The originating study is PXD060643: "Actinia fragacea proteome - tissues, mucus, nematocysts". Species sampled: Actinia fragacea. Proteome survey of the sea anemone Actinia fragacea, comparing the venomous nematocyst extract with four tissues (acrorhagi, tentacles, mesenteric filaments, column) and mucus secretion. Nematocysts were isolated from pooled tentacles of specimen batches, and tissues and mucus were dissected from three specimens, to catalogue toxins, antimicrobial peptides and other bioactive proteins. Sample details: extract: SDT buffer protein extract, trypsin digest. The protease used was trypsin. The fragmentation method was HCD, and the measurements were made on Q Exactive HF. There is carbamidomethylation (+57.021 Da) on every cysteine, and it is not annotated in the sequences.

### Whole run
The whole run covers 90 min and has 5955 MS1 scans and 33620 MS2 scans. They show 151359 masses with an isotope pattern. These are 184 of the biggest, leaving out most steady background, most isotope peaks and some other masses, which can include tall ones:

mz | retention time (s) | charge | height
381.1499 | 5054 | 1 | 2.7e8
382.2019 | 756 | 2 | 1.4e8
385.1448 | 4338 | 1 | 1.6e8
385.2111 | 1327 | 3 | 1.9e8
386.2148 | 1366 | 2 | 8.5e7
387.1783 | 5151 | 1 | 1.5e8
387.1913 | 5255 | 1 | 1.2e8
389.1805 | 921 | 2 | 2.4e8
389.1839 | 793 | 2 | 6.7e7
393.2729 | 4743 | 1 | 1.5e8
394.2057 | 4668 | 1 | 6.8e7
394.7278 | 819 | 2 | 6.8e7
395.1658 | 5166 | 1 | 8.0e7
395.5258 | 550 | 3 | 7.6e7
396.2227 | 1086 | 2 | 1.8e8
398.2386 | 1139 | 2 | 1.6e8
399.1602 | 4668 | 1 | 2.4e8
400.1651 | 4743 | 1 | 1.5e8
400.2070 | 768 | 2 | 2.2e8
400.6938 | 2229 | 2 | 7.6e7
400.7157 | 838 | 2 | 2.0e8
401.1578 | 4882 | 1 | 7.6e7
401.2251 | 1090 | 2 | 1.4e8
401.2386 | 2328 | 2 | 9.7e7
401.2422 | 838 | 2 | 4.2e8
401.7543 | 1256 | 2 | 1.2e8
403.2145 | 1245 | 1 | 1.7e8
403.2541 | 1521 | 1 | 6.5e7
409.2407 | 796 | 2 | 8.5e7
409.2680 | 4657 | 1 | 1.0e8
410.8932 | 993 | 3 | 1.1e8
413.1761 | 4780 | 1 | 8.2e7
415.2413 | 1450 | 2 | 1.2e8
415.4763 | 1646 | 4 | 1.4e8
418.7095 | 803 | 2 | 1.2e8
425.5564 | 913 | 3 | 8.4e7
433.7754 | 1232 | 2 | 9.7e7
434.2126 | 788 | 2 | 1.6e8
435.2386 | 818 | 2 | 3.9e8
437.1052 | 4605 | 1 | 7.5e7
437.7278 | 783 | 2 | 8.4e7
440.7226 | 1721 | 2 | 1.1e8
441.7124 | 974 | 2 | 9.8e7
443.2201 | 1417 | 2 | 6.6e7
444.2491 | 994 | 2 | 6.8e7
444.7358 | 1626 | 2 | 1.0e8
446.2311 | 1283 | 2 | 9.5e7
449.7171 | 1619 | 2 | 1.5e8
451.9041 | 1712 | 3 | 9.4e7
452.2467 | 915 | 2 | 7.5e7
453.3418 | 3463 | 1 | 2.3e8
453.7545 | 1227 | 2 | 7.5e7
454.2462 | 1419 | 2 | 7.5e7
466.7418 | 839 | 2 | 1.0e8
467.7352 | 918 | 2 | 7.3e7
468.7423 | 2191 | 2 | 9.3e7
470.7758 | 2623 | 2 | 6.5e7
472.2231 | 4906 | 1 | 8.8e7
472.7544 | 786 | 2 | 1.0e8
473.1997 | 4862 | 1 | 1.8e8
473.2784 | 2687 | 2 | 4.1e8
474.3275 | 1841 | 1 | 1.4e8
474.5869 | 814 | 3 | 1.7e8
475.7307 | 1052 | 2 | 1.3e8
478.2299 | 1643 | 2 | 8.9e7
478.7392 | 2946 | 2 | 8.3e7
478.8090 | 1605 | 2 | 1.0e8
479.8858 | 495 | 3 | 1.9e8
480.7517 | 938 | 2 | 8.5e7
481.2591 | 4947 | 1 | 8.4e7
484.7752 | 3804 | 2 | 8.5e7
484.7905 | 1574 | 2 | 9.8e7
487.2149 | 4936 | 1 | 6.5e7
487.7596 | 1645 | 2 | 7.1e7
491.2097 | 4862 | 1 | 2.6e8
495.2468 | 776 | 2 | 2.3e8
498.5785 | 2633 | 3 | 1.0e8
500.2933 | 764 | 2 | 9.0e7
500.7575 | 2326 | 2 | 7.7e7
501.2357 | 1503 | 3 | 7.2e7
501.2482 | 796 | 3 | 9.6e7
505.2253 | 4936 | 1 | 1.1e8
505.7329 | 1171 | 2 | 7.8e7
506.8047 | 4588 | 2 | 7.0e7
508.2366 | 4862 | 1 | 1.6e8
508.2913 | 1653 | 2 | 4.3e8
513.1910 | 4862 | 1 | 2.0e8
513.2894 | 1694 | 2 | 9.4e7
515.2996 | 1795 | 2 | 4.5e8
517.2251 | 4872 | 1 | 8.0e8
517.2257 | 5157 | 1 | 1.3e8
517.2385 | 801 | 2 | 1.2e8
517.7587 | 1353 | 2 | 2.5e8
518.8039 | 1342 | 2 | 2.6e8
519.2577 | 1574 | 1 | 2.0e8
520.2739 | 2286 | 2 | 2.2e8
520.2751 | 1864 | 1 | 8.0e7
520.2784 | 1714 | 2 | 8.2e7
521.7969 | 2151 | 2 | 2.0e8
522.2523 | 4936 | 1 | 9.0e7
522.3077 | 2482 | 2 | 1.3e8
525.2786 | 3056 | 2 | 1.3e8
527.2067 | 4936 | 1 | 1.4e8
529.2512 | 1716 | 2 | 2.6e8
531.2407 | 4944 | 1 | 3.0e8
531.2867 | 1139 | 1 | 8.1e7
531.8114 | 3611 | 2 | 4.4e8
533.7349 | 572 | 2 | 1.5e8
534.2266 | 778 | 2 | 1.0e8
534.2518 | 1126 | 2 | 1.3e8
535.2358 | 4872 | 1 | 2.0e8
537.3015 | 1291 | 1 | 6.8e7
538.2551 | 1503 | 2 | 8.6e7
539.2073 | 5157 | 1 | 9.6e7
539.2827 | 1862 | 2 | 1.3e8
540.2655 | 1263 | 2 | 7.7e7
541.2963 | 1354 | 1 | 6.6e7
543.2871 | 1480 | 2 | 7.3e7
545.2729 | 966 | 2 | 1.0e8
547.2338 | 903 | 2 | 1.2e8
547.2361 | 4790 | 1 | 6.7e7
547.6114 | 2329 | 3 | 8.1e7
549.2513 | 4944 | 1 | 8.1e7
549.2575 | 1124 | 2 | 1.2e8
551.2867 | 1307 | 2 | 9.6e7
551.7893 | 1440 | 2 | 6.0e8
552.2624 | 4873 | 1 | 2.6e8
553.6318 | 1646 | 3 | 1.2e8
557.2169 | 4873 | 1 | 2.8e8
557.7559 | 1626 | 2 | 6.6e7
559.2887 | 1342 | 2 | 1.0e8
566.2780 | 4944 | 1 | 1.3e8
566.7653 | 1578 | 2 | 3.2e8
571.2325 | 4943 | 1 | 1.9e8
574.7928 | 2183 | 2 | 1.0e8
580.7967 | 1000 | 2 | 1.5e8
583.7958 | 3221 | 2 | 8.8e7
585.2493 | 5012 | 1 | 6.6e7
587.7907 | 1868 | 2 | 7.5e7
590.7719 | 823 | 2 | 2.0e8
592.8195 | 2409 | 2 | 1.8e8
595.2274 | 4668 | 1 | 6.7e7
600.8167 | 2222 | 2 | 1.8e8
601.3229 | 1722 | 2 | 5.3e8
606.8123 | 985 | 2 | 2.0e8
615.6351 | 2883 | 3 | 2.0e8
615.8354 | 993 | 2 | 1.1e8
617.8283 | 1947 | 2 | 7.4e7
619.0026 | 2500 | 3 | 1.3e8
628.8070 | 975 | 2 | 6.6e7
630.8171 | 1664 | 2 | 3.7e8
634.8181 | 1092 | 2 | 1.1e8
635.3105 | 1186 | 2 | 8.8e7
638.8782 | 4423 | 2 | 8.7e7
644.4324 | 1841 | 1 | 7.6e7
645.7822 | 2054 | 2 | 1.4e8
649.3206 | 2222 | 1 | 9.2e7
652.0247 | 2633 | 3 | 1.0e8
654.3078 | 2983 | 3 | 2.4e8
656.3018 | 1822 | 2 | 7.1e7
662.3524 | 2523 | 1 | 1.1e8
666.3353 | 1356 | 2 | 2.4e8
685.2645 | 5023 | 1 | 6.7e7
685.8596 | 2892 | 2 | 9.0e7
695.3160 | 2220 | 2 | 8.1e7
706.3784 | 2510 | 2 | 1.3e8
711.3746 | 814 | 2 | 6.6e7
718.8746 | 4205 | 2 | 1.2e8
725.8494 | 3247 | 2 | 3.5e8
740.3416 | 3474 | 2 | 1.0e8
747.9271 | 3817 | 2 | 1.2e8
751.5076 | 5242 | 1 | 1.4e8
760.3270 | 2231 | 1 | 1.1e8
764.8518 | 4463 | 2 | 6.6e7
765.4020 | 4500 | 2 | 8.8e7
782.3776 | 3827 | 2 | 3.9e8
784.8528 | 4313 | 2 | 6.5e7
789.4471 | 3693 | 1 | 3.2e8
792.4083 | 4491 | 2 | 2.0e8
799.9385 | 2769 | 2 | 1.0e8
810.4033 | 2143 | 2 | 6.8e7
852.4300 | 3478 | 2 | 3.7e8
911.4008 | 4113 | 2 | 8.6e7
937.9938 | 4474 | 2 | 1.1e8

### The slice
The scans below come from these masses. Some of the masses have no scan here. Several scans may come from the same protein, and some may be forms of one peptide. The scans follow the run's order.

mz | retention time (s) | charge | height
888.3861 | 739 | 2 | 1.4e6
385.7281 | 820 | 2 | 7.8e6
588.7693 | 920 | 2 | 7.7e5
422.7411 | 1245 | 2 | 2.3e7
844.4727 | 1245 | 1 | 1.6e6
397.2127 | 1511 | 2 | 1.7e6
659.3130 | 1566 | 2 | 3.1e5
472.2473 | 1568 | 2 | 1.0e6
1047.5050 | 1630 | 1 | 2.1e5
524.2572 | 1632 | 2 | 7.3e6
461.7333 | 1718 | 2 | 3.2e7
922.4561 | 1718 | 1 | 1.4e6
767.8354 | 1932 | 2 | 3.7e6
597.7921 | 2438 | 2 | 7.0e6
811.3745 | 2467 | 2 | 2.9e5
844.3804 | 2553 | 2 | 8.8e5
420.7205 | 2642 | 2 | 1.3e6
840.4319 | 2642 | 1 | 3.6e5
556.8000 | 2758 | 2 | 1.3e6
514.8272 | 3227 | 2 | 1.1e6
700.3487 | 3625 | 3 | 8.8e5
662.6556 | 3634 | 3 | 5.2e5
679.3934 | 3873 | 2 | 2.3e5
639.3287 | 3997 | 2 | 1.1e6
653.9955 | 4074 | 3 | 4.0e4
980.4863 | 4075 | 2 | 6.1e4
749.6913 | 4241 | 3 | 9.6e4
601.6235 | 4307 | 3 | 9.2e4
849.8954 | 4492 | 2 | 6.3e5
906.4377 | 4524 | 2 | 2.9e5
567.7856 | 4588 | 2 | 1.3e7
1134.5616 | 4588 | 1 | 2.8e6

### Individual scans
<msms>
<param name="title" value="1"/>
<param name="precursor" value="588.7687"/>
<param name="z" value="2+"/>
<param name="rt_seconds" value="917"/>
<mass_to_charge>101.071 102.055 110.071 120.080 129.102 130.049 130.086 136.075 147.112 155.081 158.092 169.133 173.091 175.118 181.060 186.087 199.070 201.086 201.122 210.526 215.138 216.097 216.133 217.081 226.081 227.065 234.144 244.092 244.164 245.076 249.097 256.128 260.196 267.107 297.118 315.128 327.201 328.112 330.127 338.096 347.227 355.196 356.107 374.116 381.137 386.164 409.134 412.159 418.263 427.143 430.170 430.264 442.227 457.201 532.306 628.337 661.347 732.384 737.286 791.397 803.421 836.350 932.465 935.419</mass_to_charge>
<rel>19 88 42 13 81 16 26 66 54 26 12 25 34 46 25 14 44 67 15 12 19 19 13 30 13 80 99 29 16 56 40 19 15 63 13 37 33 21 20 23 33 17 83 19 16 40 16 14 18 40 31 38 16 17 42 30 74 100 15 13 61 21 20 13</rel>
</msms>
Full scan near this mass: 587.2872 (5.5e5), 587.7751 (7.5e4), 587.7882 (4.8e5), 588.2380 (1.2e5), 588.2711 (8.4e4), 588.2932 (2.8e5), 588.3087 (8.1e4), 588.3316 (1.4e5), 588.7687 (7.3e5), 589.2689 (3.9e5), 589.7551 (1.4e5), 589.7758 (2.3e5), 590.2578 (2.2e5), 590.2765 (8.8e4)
Labelled peaks:
a1	102.06
y1-H2O	129.10
y1-NH3	130.09
y1	147.11
int NA-CO	158.09
int EA-CO	173.09
int NA	186.09
int EA	201.09
int IS	201.12
int EN-CO	216.10
y2-H2O	216.13
a2	217.08
int EN-H2O	226.08
b2-H2O	227.07
y2	234.14
int EN	244.09
b2	245.08
int AEN-H2O	297.12
int AEN	315.13
y3	347.23
b3-H2O	356.11
b3	374.12
int AAEN	386.16
y4	418.26
b4-H2O	427.14
y5	532.31
y6	661.35
y7	732.38
y8	803.42
y9	932.47
Putative peptide: EDEAAENAISK (confidence 0.99)

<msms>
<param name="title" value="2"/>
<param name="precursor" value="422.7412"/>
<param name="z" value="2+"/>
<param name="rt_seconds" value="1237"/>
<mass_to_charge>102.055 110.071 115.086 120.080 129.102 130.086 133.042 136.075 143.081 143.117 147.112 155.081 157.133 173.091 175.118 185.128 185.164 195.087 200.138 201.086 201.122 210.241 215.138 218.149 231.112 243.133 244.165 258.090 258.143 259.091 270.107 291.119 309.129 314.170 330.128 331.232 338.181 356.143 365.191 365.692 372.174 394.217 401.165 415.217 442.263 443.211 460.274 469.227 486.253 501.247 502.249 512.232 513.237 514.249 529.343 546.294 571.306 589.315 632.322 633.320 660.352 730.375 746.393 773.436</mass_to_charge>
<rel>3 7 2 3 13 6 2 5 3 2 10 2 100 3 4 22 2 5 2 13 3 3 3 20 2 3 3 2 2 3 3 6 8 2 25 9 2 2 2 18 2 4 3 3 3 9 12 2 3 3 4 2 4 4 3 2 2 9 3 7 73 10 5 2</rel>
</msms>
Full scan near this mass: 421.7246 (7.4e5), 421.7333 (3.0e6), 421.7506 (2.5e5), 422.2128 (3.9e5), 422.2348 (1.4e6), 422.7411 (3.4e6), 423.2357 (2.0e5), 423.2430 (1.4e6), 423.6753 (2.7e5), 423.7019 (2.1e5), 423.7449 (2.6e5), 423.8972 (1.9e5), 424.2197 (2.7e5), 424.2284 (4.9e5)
Labelled peaks:
imm E	102.06
y1-H2O	129.10
y1-NH3	130.09
y1	147.11
a2	157.13
int AE-CO	173.09
b2	185.13
y2-H2O	200.14
int AE	201.09
y2-NH3	201.12
int EL-CO	215.14
y2	218.15
int EL	243.13
int EE	259.09
int IAE	314.17
int AEE	330.13
y3	331.23
int EEL	372.17
y4-H2O	442.26
int IAEE	443.21
y4	460.27
a5	486.25
b5	514.25
y5-H2O	571.31
y5	589.32
y6	660.35
y7	773.44
Putative peptide: AIAEELAK (confidence 0.99)

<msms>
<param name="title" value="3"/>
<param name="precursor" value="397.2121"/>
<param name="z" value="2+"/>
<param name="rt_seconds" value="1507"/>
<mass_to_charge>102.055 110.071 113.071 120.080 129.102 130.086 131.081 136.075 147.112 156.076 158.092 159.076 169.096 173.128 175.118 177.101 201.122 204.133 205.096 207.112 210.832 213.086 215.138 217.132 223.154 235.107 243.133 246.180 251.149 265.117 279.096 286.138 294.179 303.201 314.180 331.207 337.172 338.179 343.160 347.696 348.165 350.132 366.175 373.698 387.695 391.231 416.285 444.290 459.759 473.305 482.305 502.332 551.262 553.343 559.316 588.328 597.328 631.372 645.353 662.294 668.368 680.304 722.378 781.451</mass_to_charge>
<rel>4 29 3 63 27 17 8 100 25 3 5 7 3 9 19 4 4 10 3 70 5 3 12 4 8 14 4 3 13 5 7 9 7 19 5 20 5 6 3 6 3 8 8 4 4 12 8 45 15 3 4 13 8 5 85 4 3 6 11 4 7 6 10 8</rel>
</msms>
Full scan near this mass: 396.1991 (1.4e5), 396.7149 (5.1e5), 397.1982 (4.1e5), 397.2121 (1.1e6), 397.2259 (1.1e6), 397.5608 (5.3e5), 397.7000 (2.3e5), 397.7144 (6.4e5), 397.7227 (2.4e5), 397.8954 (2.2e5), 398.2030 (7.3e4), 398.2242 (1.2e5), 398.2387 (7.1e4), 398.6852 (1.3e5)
Labelled peaks:
imm Y	136.08
y1-NH3	158.09
y1	175.12
a2	207.11
b2	235.11
int YD	279.10
int DLG	286.14
y3-NH3	314.18
y3	331.21
b3	350.13
y4	444.29
y5	559.32
y6	722.38
Putative peptide: AYDLGVR (confidence 0.98)

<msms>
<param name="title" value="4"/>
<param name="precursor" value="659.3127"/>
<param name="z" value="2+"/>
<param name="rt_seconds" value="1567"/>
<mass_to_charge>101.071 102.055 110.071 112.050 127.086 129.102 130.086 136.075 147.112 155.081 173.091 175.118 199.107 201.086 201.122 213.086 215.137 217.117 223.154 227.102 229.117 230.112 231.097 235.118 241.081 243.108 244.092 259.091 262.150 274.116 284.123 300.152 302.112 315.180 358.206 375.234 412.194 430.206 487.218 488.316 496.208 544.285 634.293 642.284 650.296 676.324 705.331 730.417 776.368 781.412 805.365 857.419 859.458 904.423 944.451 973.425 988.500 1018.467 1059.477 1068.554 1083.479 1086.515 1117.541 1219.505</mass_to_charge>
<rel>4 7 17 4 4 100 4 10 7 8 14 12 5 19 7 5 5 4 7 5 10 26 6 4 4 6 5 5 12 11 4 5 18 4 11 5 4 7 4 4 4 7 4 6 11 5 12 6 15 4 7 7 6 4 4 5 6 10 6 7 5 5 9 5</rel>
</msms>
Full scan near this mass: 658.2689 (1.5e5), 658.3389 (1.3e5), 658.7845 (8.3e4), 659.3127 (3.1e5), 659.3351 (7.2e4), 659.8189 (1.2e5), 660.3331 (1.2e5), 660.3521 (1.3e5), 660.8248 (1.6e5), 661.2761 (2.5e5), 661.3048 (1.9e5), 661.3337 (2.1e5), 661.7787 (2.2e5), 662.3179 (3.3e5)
Labelled peaks:
imm Q	101.07
a1	102.06
a2	173.09
y1	175.12
b2	201.09
b3	300.15
y5	634.29
y6	705.33
y7	776.37
y8	904.42
y9	1018.47
y10	1117.54
Putative peptide: EAVNQAACDLAR (confidence 0.99)

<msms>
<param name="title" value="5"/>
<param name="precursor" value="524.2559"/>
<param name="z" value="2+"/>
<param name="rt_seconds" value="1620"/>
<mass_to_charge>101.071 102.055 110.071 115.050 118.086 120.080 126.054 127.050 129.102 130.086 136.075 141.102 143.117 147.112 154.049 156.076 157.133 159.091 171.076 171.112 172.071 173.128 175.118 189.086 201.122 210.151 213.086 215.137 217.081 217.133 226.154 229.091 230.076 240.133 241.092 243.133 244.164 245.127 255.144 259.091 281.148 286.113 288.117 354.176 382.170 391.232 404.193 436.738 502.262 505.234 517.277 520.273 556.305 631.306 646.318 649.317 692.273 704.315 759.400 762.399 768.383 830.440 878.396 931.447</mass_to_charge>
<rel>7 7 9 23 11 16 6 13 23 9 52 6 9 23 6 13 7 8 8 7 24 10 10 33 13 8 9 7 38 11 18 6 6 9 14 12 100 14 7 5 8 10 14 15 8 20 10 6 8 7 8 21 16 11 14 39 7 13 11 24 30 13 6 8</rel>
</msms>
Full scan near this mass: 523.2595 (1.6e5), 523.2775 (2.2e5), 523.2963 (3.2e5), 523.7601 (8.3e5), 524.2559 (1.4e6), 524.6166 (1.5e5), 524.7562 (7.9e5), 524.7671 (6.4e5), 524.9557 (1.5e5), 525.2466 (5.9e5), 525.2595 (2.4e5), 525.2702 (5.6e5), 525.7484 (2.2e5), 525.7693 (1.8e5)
Labelled peaks:
imm E	102.06
b2	115.05
imm F	120.08
y1-H2O	129.10
y1-NH3	130.09
y1	147.11
b3	172.07
y2-H2O	226.15
int GGN	229.09
y2	244.16
b4	286.11
b5-NH3	382.17
y3	391.23
y4-H2O	502.26
y4	520.27
y5-H2O	631.31
y5	649.32
y6	762.40
Putative peptide: GGGNLEEFPK (confidence 0.99)

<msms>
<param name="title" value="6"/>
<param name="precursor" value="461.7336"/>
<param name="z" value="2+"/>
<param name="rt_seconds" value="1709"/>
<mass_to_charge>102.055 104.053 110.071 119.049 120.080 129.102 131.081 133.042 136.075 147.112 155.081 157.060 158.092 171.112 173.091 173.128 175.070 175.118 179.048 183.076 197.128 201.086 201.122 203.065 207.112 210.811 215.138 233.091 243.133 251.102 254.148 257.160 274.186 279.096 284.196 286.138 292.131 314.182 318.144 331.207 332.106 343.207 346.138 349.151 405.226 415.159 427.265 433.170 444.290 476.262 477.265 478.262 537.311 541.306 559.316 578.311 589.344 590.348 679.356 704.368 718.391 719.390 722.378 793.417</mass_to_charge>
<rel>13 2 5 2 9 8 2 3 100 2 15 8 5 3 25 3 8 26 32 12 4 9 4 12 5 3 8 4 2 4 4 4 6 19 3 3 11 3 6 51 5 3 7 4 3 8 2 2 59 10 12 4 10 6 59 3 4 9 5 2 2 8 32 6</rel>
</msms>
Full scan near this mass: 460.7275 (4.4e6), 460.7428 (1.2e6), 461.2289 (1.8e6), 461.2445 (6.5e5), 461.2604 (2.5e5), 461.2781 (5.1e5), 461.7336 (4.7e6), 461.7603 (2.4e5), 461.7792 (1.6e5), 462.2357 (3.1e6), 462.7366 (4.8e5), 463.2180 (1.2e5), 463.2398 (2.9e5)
Against scan 3, the neutral mass is about 129.04 Da heavier. Recurring here: that scan's y1, y3, y4, y5 and y6.
Labelled peaks:
a1	102.06
imm Y	136.08
y1-NH3	158.09
int LG	171.11
a2	173.09
y1	175.12
b2-H2O	183.08
b2	201.09
int YD-CO	251.10
y2-NH3	257.16
y2	274.19
int YD	279.10
int DLG	286.14
y3-NH3	314.18
y3	331.21
b3-H2O	346.14
y4-NH3	427.27
y4	444.29
y5-H2O	541.31
y5	559.32
y6-H2O	704.37
y6	722.38
y7	793.42
Putative peptide: EAYDLGVR (confidence 0.99)

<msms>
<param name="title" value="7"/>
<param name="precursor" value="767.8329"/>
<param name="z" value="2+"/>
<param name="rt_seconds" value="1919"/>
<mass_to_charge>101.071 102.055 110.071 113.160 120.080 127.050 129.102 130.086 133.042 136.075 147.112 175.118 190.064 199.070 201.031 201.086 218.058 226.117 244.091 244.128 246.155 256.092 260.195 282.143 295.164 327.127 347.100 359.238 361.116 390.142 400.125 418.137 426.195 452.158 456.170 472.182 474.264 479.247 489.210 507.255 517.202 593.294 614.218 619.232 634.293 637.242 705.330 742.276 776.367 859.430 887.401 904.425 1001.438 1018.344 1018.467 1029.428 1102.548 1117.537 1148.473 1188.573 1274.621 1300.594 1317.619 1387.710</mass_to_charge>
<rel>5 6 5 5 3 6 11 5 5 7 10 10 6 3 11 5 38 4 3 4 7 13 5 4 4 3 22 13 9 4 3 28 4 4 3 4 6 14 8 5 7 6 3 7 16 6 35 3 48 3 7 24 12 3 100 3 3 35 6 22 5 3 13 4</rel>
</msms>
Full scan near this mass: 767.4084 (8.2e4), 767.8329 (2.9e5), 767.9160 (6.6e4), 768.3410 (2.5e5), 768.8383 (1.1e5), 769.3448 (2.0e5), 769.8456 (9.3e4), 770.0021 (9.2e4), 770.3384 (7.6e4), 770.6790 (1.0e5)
Against scan 4, the neutral mass is about 217.04 Da heavier. Recurring here: that scan's y1, y5, y6, y7, y8, y9 and y10. Shifted by that mass: that scan's b2 to 418.14 (b4 here), b3 to 517.20 (b5 here).
Labelled peaks:
imm Q	101.07
imm E	102.06
imm C(cam)	133.04
y1	175.12
a2	190.06
int EA	201.09
b2	218.06
y2	246.16
b3	347.10
y3	359.24
int CEA	361.12
a4	390.14
b4-H2O	400.13
b4	418.14
y4	474.26
a5	489.21
b5	517.20
b6-NH3	614.22
y5	634.29
y6	705.33
b7-NH3	742.28
y7	776.37
y8-NH3	887.40
y8	904.43
y9-NH3	1001.44
y9	1018.47
y10	1117.54
y11	1188.57
y12-NH3	1300.59
y12	1317.62
Putative peptide: GCEAVNQAACDLAR (confidence 0.90)

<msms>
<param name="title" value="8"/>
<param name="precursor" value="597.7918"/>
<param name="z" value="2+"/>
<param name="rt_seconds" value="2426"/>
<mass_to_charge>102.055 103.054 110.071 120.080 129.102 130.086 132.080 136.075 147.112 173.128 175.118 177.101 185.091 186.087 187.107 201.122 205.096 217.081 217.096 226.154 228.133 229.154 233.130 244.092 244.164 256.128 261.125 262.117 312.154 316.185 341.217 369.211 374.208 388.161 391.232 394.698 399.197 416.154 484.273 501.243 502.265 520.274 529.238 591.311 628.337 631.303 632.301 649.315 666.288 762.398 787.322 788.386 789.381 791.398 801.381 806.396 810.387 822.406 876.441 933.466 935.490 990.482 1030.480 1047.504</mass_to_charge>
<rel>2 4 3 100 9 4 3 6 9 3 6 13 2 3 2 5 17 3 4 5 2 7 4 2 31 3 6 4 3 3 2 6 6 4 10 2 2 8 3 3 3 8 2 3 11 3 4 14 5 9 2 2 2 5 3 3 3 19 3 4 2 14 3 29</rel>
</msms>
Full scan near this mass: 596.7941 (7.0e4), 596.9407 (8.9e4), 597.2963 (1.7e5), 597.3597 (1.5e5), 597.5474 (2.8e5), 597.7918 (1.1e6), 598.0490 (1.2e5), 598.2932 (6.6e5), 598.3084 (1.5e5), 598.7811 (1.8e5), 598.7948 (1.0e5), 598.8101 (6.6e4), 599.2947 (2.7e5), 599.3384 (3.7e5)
Against scan 5, this peptide measures about 147.07 Da heavier. The peaks in common include scan 5's y1, y2, y3, y4, y5 and y6. Shifted by that mass: that scan's b2 to 262.12 (b3 here).
Labelled peaks:
imm E	102.06
imm F	120.08
y1-H2O	129.10
y1-NH3	130.09
y1	147.11
a2	177.10
b2	205.10
y2-H2O	226.15
int NL	228.13
y2	244.16
b3	262.12
y3-NH3	374.21
y3	391.23
b5-NH3	416.15
y4-H2O	502.27
y4	520.27
b6-NH3	529.24
y5-H2O	631.30
y5	649.32
y6	762.40
b8-NH3	787.32
y7	876.44
y8	933.47
y9	990.48
y10-NH3	1030.48
y10	1047.50
Putative peptide: FGGGNLEEFPK (confidence 0.99)

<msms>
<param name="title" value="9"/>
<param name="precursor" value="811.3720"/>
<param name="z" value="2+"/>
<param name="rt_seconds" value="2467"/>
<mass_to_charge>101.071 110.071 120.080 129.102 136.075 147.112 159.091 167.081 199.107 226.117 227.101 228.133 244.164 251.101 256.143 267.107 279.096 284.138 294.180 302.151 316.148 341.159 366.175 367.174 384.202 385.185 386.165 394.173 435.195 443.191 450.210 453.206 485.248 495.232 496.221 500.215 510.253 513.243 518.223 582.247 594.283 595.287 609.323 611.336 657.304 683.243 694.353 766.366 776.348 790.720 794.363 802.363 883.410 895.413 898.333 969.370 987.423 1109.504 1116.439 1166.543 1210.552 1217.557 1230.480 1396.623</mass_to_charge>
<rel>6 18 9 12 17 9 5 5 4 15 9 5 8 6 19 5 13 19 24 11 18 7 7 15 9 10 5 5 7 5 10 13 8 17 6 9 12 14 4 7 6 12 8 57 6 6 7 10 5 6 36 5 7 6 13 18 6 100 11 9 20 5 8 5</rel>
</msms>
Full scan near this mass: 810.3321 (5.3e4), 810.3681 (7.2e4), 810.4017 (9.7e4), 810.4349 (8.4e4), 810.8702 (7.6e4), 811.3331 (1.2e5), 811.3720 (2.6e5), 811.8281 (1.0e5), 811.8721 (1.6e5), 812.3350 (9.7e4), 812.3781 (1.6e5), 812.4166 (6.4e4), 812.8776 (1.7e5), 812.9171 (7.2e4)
Labelled peaks:
a2	101.07
imm H	110.07
imm W	159.09
b3	226.12
y3	316.15
int GPW	341.16
int VEH	366.18
int PWT-H2O	367.17
int PWT	385.19
y4-H2O	435.20
y4	453.21
a5	485.25
b5-H2O	495.23
b5	513.24
y5	582.25
int PETTVE	657.30
prec-H2O 2+	802.36
y8	883.41
y10	1109.50
y11	1210.55
y12	1396.62
Putative peptide: AGPWTPETTVEHPEA (confidence 0.99)

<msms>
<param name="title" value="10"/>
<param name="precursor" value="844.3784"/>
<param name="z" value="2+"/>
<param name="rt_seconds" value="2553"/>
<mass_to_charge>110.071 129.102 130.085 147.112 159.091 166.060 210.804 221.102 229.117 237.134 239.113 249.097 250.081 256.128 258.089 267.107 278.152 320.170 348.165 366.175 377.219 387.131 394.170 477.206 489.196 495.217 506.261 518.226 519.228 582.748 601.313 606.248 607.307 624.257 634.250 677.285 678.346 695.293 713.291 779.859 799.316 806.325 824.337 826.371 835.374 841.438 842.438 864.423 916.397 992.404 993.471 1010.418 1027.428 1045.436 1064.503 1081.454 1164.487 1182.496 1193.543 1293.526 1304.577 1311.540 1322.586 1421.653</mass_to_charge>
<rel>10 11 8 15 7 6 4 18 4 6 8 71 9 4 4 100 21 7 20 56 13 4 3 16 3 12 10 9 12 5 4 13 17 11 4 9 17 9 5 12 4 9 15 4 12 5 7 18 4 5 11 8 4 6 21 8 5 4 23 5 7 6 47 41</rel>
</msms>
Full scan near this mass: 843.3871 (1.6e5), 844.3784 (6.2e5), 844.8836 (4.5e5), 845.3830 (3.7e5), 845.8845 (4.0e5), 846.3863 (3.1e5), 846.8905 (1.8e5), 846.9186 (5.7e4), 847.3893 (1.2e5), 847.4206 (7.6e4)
Labelled peaks:
imm H	110.07
y1-H2O	129.10
y1-NH3	130.09
y1	147.11
imm W	159.09
int VE	229.12
int HV	237.13
a2	239.11
b2-H2O	249.10
b2	267.11
y2	278.15
b3-H2O	348.17
b3	366.18
y3	377.22
b4-H2O	477.21
b4	495.22
y4	506.26
b10-H2O 2+	582.75
b5-H2O	606.25
y5	607.31
b5	624.26
b6-H2O	677.29
y6	678.35
b6	695.29
y13 2+	779.86
b7-H2O	806.33
b7	824.34
prec-H2O 2+	835.37
y7	864.42
b8-H2O	992.40
y8	993.47
b8	1010.42
y9	1064.50
b9	1081.45
b10-H2O	1164.49
b10	1182.50
y10	1193.54
b11-H2O	1293.53
y11-H2O	1304.58
b11	1311.54
y11	1322.59
y12	1421.65
Putative peptide: EHVEEAEWATEVMK (confidence 0.99)

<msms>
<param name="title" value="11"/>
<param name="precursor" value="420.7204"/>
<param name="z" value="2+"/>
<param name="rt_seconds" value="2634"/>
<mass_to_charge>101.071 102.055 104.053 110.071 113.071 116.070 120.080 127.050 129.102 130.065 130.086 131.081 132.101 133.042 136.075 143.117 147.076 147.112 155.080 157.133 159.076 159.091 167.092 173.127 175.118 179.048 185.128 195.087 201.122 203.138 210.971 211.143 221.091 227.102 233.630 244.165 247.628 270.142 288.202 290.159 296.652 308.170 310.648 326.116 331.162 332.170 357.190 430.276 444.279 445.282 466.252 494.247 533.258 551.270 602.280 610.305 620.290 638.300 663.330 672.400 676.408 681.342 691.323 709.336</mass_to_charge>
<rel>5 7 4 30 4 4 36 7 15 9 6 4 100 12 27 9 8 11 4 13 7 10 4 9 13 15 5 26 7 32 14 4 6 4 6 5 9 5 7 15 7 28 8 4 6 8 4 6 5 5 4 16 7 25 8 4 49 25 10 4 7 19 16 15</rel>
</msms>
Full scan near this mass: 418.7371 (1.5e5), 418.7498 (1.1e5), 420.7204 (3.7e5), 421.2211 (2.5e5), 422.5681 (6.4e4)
Labelled peaks:
imm H	110.07
int SA-CO	131.08
y1	132.10
int SA	159.08
imm W	159.09
a2	167.09
y2-H2O	185.13
b2	195.09
y2	203.14
b4 2+	247.63
b3-H2O	290.16
b3	308.17
b6-H2O 2+	310.65
int GLW	357.19
a4	466.25
b4	494.25
b5-H2O	533.26
b5	551.27
a6	610.31
b6-H2O	620.29
b6	638.30
a7	681.34
b7-H2O	691.32
b7	709.34
Putative peptide: HGLWGSAL (confidence 0.99)

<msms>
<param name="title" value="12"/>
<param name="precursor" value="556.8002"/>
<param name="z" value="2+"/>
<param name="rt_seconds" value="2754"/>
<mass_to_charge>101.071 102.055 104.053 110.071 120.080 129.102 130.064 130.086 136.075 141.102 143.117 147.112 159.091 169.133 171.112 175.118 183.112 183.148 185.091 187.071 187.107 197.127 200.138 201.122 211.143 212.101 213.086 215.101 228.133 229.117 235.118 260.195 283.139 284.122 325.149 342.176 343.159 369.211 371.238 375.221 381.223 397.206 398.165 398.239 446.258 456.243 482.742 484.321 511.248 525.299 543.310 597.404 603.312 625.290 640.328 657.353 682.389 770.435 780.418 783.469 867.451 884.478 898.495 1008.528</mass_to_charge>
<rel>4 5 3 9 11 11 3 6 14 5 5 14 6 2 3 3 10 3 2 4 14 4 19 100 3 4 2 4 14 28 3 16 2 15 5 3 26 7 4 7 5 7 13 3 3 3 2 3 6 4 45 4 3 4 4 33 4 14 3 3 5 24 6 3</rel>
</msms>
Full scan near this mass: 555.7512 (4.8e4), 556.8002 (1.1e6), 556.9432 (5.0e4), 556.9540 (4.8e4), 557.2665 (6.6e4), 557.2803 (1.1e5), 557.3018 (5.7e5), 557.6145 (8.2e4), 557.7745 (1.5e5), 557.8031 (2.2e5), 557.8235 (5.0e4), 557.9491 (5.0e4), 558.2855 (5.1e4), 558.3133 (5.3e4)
Labelled peaks:
y1-H2O	129.10
y1-NH3	130.09
y1	147.11
int AD	187.07
int LN-CO	200.14
a2	201.12
int NP	212.10
int LN	228.13
b2	229.12
y2	260.20
int NPA	283.14
int PAD	284.12
b3-H2O	325.15
int NIN	342.18
b3	343.16
y3	375.22
int PADI	397.21
int NPAD	398.17
y4	446.26
b4	456.24
y5-H2O	525.30
y5	543.31
y6-NH3	640.33
y6	657.35
y7	770.44
y8-NH3	867.45
y8	884.48
Putative peptide: DLNINPADIK (confidence 0.99)

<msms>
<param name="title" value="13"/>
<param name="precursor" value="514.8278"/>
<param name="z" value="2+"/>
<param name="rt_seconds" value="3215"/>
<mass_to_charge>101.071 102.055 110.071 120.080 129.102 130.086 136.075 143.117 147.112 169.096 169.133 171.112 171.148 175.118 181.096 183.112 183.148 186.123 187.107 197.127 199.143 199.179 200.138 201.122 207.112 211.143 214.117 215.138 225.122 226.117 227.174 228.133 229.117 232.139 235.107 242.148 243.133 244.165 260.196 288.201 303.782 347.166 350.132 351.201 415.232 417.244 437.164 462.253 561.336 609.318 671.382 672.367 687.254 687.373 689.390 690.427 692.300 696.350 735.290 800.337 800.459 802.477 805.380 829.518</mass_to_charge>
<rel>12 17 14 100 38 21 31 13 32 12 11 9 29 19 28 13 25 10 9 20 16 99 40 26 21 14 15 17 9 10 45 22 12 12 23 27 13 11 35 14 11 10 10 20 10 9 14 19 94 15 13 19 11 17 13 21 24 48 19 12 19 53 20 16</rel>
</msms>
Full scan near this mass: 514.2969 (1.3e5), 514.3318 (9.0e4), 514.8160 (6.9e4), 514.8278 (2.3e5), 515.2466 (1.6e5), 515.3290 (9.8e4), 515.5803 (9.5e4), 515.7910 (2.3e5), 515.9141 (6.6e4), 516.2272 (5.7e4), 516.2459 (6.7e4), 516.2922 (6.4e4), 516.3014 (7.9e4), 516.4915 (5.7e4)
Labelled peaks:
imm Q	101.07
imm F	120.08
y1-H2O	129.10
y1-NH3	130.09
y1	147.11
a2	199.18
b2	227.17
y3	351.20
int PIGF	415.23
y5	561.34
y6-NH3	672.37
y6	689.39
y7	802.48
Putative peptide: LIIQPIGFK (confidence 0.99)

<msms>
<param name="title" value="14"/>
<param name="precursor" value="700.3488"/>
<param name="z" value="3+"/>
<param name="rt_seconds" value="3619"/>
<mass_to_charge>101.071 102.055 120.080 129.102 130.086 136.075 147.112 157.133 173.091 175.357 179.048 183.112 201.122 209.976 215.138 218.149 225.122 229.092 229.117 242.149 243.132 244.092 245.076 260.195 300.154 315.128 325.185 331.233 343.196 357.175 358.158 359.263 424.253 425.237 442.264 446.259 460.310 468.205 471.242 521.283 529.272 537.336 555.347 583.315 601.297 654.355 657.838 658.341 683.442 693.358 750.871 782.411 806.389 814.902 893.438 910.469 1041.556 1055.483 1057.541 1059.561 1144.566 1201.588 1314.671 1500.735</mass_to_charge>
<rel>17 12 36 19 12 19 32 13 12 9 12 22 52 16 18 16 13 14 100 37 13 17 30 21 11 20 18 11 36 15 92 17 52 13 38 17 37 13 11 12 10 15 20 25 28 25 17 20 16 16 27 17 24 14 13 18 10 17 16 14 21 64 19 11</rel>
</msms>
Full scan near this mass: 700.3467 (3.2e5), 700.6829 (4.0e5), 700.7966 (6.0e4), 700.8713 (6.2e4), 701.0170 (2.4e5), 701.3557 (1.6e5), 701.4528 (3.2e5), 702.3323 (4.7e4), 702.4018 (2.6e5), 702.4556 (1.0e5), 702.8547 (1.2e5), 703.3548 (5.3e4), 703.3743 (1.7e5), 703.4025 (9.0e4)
Labelled peaks:
imm Q	101.07
imm E	102.06
imm F	120.08
y1-H2O	129.10
y1-NH3	130.09
y1	147.11
a2	201.12
int EL-CO	215.14
y2	218.15
int EL-H2O	225.12
b2	229.12
int LQ	242.15
int EL	243.13
int QD	244.09
int DE	245.08
int DAL	300.15
int QDA	315.13
y3	331.23
int LQD	357.18
b3	358.16
y4	446.26
b4	471.24
y9 2+	529.27
y5	583.32
y11 2+	601.30
y6	654.36
y12 2+	657.84
y12 2+ isotope	658.34
y13 2+	693.36
y14 2+	750.87
y7	782.41
y15-NH3 2+	806.39
y15 2+	814.90
y8-NH3	893.44
y8	910.47
y9	1057.54
y10	1144.57
y11	1201.59
y12	1314.67
y14	1500.74
Putative peptide: LDELQDALGSFQQAHDLAK (confidence 0.99)

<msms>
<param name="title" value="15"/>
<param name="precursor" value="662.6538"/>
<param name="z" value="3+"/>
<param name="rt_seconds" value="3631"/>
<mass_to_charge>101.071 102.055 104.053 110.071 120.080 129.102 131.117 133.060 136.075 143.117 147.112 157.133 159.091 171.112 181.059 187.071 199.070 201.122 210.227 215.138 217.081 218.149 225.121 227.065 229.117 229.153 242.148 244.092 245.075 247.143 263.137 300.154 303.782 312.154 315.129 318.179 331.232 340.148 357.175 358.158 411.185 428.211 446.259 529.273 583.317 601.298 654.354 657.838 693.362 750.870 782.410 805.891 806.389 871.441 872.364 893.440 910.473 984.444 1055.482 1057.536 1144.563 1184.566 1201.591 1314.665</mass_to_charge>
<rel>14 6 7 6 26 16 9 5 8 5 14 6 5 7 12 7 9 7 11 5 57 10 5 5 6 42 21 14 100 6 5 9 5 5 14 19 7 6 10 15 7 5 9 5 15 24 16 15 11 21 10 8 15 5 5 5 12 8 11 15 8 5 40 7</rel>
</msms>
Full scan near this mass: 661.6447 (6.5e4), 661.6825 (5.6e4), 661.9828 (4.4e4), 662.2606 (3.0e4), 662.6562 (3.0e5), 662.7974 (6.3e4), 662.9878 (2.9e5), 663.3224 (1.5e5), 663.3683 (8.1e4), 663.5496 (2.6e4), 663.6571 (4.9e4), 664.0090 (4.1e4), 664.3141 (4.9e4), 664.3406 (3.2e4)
Against scan 14, the neutral mass is about 113.09 Da lighter. Recurring here: scan 14's y9 2+, y10, y11, y11 2+, y12, y12 2+, y13 2+ and y14 2+. Moved by the same mass: that scan's b3 to 245.08 (b2 here), b4 to 358.16 (b3 here).
Labelled peaks:
imm Q	101.07
imm E	102.06
imm H	110.07
imm F	120.08
y1-H2O	129.10
int LG-CO	143.12
y1	147.11
int LG	171.11
int DA	187.07
y2-NH3	201.12
a2	217.08
y2	218.15
b2-H2O	227.07
int DL	229.12
int LQ	242.15
int QD	244.09
b2	245.08
int DAL	300.15
int QDA	315.13
y3	331.23
b3-H2O	340.15
int LQD	357.18
b3	358.16
int LQDA	428.21
y4	446.26
y9 2+	529.27
y5	583.32
y11 2+	601.30
y6	654.35
y12 2+	657.84
y13 2+	693.36
y14 2+	750.87
y7	782.41
y15-H2O 2+	805.89
y15-NH3 2+	806.39
y16 2+	871.44
y8-NH3	893.44
y8	910.47
y9	1057.54
y10	1144.56
y11-NH3	1184.57
y11	1201.59
y12	1314.67
Putative peptide: DELQDALGSFQQAHDLAK (confidence 0.99)

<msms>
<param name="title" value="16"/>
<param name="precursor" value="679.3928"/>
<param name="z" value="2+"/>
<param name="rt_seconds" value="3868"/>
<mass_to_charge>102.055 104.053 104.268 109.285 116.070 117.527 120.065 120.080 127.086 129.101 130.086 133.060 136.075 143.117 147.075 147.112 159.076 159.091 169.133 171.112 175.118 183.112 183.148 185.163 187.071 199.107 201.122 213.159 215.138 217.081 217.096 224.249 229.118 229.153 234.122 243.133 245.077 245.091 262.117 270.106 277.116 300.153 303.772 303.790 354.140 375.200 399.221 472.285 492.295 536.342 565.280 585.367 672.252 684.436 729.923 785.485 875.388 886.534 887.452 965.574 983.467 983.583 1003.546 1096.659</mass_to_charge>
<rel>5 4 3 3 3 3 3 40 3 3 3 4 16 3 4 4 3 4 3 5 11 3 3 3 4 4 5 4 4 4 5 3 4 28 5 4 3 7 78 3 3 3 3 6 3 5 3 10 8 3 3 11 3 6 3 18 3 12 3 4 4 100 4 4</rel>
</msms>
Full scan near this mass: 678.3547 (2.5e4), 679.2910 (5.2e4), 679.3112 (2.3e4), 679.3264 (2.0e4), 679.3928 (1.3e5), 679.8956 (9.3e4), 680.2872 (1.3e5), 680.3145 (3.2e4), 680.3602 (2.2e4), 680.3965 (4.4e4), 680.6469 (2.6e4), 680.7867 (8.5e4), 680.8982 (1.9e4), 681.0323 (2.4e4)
Labelled peaks:
imm F	120.08
int PT-CO	171.11
y1	175.12
int TV-H2O	183.11
int VL-CO	185.16
int PT	199.11
int TV	201.12
int VL	213.16
a2	234.12
b2-NH3	245.09
b2	262.12
int PTT	300.15
b3	375.20
int PTTV	399.22
y4	472.29
y9 2+	492.30
y5	585.37
y6	684.44
y7	785.49
y8	886.53
y9-H2O	965.57
y9	983.58
y10	1096.66
Putative peptide: FNIPTTVLPSIR (confidence 0.99)

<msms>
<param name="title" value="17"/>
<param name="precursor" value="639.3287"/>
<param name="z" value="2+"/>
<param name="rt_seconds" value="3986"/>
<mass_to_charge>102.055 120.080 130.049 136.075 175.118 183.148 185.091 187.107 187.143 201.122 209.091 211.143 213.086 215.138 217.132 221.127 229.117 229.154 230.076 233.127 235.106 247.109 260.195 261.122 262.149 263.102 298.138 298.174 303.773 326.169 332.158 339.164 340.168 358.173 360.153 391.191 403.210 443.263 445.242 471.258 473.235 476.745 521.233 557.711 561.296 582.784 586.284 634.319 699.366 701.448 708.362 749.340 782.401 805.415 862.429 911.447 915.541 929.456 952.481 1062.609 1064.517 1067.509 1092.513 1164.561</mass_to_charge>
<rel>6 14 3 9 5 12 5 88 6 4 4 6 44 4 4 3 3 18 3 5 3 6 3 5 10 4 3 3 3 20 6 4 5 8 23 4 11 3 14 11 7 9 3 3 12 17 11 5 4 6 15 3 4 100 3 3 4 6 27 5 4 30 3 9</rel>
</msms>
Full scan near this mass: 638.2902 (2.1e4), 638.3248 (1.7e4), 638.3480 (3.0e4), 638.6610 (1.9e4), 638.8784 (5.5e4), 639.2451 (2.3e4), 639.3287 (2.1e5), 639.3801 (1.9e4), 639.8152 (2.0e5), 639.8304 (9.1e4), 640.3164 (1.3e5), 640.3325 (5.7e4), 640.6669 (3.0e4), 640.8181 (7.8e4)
Labelled peaks:
imm E	102.06
imm F	120.08
y1	175.12
a2	183.15
int PD-CO	185.09
b2	211.14
int PD	213.09
int DF-CO	235.11
y2	262.15
int DF	263.10
a3	298.17
b3	326.17
int PDF	360.15
y3	391.19
y7 2+	403.21
a4	445.24
b4	473.24
y8 2+	476.75
y5	561.30
y10 2+	582.78
y6	708.36
y7	805.42
y8	952.48
y9	1067.51
y10	1164.56
Putative peptide: LPDFPFGLESR (confidence 0.99)

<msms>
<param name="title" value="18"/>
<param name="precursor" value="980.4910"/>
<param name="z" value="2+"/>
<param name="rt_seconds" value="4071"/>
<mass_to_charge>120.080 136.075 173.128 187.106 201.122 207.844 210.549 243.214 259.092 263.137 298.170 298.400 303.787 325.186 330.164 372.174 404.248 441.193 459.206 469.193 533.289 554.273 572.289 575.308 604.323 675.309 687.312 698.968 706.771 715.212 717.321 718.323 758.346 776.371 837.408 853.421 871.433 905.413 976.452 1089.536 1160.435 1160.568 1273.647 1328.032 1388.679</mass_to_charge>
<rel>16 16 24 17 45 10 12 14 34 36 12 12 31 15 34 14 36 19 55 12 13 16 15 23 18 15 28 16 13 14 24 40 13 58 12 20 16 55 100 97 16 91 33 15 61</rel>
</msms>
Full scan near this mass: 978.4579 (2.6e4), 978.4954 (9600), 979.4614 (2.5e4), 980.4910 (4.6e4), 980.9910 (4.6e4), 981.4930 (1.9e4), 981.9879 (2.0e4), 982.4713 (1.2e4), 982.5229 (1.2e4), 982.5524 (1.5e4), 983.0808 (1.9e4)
Labelled peaks:
a2	173.13
b2	201.12
int EE	259.09
b3	330.16
int LEE	372.17
y4	404.25
b4-H2O	441.19
b4	459.21
y5	533.29
b5-H2O	554.27
b5	572.29
y6	604.32
b6	687.31
y8	776.37
b8-H2O	853.42
b8	871.43
y9	905.41
y10	976.45
y11	1089.54
y12	1160.57
y13	1273.65
y14	1388.68
Putative peptide: SLEEIDLALAEGDAEGSLK (confidence 0.99)

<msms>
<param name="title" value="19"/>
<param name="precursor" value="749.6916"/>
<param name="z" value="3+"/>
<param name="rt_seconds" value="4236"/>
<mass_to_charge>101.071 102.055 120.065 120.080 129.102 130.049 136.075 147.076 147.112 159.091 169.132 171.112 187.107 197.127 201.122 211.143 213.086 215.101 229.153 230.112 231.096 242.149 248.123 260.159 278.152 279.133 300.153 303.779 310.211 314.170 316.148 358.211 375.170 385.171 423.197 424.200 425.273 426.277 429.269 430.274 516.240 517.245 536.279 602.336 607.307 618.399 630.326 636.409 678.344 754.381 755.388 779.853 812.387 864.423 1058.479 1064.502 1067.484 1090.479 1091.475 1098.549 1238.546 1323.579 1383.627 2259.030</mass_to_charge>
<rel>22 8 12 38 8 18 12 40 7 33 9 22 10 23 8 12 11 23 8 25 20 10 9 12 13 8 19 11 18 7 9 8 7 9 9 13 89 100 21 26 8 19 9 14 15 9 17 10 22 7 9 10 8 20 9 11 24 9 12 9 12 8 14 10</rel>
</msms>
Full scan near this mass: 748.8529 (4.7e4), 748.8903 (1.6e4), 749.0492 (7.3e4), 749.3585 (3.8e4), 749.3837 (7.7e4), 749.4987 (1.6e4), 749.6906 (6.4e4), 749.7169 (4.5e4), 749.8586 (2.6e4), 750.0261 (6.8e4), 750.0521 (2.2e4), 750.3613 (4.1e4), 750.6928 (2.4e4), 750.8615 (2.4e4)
Relative to scan 10, the neutral mass is about 559.31 Da heavier. Recurring here: that scan's y1, y2, y5, y6, y7, y9 and y13 2+. Moved by the same mass: scan 10's b7 to 1383.63 (b12 here).
Labelled peaks:
imm E	102.06
imm F	120.08
y1-H2O	129.10
y1	147.11
imm W	159.09
b2	171.11
y2	278.15
b3	300.15
y7-NH3 2+	424.20
y5	607.31
y6	678.34
y13 2+	779.85
y7	864.42
y18-H2O 2+	1058.48
y9	1064.50
y18 2+	1067.48
b12	1383.63
Putative peptide: IGELFEHVEEAEWATEVMK (confidence 0.99)

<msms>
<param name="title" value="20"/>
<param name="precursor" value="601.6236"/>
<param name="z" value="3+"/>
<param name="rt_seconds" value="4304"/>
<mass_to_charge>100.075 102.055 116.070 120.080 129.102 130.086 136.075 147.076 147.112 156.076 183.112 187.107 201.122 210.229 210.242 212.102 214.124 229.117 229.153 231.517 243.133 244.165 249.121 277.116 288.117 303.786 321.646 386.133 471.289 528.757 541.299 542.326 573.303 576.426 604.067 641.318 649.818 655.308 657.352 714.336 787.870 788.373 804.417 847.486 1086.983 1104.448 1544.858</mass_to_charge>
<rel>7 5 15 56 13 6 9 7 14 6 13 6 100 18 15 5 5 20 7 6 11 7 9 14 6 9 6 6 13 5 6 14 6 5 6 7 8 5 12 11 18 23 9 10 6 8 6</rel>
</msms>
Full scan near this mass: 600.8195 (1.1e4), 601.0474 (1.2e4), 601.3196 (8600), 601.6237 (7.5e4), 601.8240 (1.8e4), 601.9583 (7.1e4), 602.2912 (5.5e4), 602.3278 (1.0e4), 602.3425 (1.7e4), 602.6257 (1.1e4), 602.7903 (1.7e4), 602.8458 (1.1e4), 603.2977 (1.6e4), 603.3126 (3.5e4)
Labelled peaks: none
Putative peptide: unidentified

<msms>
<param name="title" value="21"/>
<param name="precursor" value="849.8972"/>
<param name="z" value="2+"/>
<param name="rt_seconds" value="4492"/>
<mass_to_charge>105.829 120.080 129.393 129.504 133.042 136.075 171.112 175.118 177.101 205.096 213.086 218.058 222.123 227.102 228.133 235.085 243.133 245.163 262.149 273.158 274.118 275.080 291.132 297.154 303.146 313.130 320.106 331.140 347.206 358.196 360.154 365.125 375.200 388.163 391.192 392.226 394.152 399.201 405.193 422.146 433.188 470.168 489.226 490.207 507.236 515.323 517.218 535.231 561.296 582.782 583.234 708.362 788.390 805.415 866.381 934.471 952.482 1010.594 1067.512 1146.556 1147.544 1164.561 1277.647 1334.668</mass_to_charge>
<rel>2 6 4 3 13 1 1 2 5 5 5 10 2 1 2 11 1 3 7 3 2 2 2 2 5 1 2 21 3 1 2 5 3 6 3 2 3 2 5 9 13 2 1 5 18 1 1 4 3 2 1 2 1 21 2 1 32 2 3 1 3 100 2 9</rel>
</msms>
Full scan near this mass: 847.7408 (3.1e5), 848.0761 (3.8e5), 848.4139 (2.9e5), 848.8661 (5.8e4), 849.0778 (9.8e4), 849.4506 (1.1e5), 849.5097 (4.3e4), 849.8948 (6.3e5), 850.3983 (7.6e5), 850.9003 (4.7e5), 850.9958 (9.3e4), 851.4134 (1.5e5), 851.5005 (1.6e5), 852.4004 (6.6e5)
Compared with scan 17, this peptide measures about 421.14 Da heavier. Shared peaks include scan 17's y3, y5, y6, y7, y8, y9, y10 and y10 2+.
Labelled peaks:
imm F	120.08
imm C(cam)	133.04
int GL	171.11
y1	175.12
a2	177.10
b2	205.10
int PD	213.09
int CG	218.06
int LE	243.13
y2	262.15
int CGL	331.14
int PDF	360.15
b3	365.13
y3	391.19
a4	394.15
b4	422.15
a5	507.24
b5-H2O	517.22
b5	535.23
y5	561.30
y10 2+	582.78
y6	708.36
y7-NH3	788.39
y7	805.42
y8-H2O	934.47
y8	952.48
y9	1067.51
y10-H2O	1146.56
y10-NH3	1147.54
y10	1164.56
y11	1277.65
y12	1334.67
Putative peptide: GFCGLPDFPFGLESR (confidence 0.99)

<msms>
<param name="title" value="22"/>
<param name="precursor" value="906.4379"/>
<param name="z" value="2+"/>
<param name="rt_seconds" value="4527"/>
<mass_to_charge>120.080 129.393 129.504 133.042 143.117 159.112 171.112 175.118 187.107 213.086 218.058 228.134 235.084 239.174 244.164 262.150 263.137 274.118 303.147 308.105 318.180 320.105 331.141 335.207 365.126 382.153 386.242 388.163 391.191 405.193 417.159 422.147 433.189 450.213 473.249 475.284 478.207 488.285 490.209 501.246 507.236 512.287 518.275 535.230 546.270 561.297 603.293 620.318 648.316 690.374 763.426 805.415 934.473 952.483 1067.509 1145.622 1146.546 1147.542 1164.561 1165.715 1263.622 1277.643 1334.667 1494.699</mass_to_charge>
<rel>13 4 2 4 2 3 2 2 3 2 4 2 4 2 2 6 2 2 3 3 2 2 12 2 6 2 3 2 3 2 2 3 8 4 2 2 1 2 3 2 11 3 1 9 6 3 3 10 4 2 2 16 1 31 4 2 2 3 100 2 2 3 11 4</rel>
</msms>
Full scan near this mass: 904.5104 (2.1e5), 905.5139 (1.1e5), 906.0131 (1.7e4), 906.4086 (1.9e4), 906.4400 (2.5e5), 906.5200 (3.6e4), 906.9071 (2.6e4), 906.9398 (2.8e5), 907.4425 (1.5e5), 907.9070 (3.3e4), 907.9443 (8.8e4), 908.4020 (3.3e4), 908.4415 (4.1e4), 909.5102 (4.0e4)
Compared with scan 21, this peptide measures about 113.08 Da heavier. Shared peaks include that scan's y3, y5, y7, y8, y9, y10, y11 and y12. Shifted by that mass: scan 21's b2 to 318.18 (b3 here), b3 to 478.21 (b4 here), b4 to 535.23 (b5 here), b5 to 648.32 (b6 here).
Labelled peaks:
imm F	120.08
imm C(cam)	133.04
a2	143.12
b2	171.11
y1	175.12
int PD	213.09
int CG	218.06
y2	262.15
int FC	308.11
b3	318.18
int CGL	331.14
int GFC	365.13
y3	391.19
int GFCG	422.15
a4	450.21
b4	478.21
a5	507.24
b5	535.23
y5	561.30
a6	620.32
b6	648.32
y7	805.42
y8-H2O	934.47
y8	952.48
y9	1067.51
y10-H2O	1146.55
y10-NH3	1147.54
y10	1164.56
y11	1277.64
y12	1334.67
y13	1494.70
Putative peptide: LGFCGLPDFPFGLESR (confidence 0.99)

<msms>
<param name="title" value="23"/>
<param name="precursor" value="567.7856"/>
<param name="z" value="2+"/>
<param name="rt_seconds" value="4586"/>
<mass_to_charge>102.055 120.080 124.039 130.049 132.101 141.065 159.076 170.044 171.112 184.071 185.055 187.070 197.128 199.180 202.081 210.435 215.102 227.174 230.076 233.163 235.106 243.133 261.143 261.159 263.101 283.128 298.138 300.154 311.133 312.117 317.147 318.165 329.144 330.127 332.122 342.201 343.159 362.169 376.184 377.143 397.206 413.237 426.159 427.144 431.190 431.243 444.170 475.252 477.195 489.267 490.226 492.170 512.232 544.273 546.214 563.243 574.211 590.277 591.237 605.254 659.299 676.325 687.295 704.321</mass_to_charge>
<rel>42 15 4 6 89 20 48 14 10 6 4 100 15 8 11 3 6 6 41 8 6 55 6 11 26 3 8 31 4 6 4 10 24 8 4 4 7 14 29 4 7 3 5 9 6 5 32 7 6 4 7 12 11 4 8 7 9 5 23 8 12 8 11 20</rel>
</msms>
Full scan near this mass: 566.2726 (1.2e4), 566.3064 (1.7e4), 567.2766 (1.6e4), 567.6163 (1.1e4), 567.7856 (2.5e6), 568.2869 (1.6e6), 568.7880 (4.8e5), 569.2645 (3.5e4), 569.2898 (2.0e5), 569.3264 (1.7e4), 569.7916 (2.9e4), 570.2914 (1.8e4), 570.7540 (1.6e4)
Labelled peaks:
imm E	102.06
imm F	120.08
y1	132.10
int GE-CO	159.08
int IG	171.11
int GE	187.07
int LI-CO	199.18
a2	202.08
int DV	215.10
int LI	227.17
b2	230.08
int FL-CO	233.16
int DF-CO	235.11
y2-H2O	243.13
y2	261.14
int FL	261.16
int DF	263.10
y3-H2O	300.15
b3-H2O	311.13
b3-NH3	312.12
y3	318.17
b3	329.14
int DVD	330.13
int VDF	362.17
int DFL	376.18
y4-H2O	413.24
b4-H2O	426.16
b4-NH3	427.14
y4	431.24
b4	444.17
int VDFL	475.25
int DVDF	477.20
int DFLI	489.27
a5	563.24
b5-NH3	574.21
b5	591.24
a6	676.33
b6-NH3	687.30
b6	704.32
Putative peptide: NDVDFLIGEL (confidence 0.99)

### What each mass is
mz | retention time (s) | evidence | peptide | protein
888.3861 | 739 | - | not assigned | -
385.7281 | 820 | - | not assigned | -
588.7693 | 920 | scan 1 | EDEAAENAISK | Outer dynein arm-docking complex subunit 4 (A0A6P8HWR0)
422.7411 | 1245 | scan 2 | AIAEELAK | Betaine--homocysteine S-methyltransferase 1-like isoform X1 (A0A6P8I1E8)
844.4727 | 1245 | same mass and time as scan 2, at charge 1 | AIAEELAK | Betaine--homocysteine S-methyltransferase 1-like isoform X1 (A0A6P8I1E8)
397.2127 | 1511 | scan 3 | AYDLGVR | Betaine--homocysteine S-methyltransferase 1-like isoform X1 (A0A6P8I1E8)
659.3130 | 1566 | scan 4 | EAVNQAACDLAR | Betaine--homocysteine S-methyltransferase 1-like isoform X1 (A0A6P8I1E8)
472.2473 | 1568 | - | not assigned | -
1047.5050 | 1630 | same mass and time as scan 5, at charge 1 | GGGNLEEFPK | ATP synthase-coupling factor 6, mitochondrial-like (A0A6P8HWS3)
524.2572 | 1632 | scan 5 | GGGNLEEFPK | ATP synthase-coupling factor 6, mitochondrial-like (A0A6P8HWS3)
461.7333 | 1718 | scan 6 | EAYDLGVR | Betaine--homocysteine S-methyltransferase 1-like isoform X1 (A0A6P8I1E8)
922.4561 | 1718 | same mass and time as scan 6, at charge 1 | EAYDLGVR | Betaine--homocysteine S-methyltransferase 1-like isoform X1 (A0A6P8I1E8)
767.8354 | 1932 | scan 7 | GCEAVNQAACDLAR | Betaine--homocysteine S-methyltransferase 1-like isoform X1 (A0A6P8I1E8)
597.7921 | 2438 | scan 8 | FGGGNLEEFPK | ATP synthase-coupling factor 6, mitochondrial-like (A0A6P8HWS3)
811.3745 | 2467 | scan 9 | AGPWTPETTVEHPEA | Betaine--homocysteine S-methyltransferase 1-like isoform X1 (A0A6P8I1E8)
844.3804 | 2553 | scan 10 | EHVEEAEWATEVMK | Betaine--homocysteine S-methyltransferase 1-like isoform X1 (A0A6P8I1E8)
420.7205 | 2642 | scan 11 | HGLWGSAL | Betaine--homocysteine S-methyltransferase 1-like isoform X1 (A0A6P8I1E8)
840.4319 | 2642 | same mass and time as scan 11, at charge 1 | HGLWGSAL | Betaine--homocysteine S-methyltransferase 1-like isoform X1 (A0A6P8I1E8)
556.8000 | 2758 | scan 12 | DLNINPADIK | Probable glycerol kinase (A0A6P8INL1)
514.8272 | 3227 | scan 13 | LIIQPIGFK | Betaine--homocysteine S-methyltransferase 1-like isoform X1 (A0A6P8I1E8)
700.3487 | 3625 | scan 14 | LDELQDALGSFQQAHDLAK | Outer dynein arm-docking complex subunit 4 (A0A6P8HWR0)
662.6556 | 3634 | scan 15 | DELQDALGSFQQAHDLAK | Outer dynein arm-docking complex subunit 4 (A0A6P8HWR0)
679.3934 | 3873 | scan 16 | FNIPTTVLPSIR | Probable glycerol kinase (A0A6P8INL1)
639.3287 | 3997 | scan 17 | LPDFPFGLESR | Betaine--homocysteine S-methyltransferase 1-like isoform X1 (A0A6P8I1E8)
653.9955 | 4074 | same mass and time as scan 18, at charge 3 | SLEEIDLALAEGDAEGSLK | Outer dynein arm-docking complex subunit 4 (A0A6P8HWR0)
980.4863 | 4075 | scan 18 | SLEEIDLALAEGDAEGSLK | Outer dynein arm-docking complex subunit 4 (A0A6P8HWR0)
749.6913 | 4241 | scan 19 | IGELFEHVEEAEWATEVMK | Betaine--homocysteine S-methyltransferase 1-like isoform X1 (A0A6P8I1E8)
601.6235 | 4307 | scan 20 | not assigned | -
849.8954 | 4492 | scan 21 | GFCGLPDFPFGLESR | Betaine--homocysteine S-methyltransferase 1-like isoform X1 (A0A6P8I1E8)
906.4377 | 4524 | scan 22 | LGFCGLPDFPFGLESR | Betaine--homocysteine S-methyltransferase 1-like isoform X1 (A0A6P8I1E8)
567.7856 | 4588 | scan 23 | NDVDFLIGEL | Betaine--homocysteine S-methyltransferase 1-like isoform X1 (A0A6P8I1E8)
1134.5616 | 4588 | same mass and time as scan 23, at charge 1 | NDVDFLIGEL | Betaine--homocysteine S-methyltransferase 1-like isoform X1 (A0A6P8I1E8)

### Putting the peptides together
- Scans 1, 14, 15 and 18: 4 peptides of Outer dynein arm-docking complex subunit 4 (LOC116293695, A0A6P8HWR0, Actinia tenebrosa). These scans cover residues 289-307, 462-480 and 483-493 of its 571 residues.
- Scans 2, 3, 4, 6, 7, 9, 10, 11, 13, 17, 19, 21, 22 and 23: 14 peptides of Betaine--homocysteine S-methyltransferase 1-like isoform X1 (LOC116297504, A0A6P8I1E8, Actinia tenebrosa). These scans cover residues 35-49, 88-101, 144-168, 237-245, 256-271, 284-291, 306-313 and 325-332 of its 408 residues.
- Scans 5 and 8: 2 peptides of ATP synthase-coupling factor 6, mitochondrial-like (LOC116295973, A0A6P8HWS3, Actinia tenebrosa). These scans cover residues 86-96 of its 102 residues.
- Scans 12 and 16: 2 peptides of Probable glycerol kinase (LOC116303129, A0A6P8INL1, Actinia tenebrosa). These scans cover residues 120-129 and 267-278 of its 595 residues.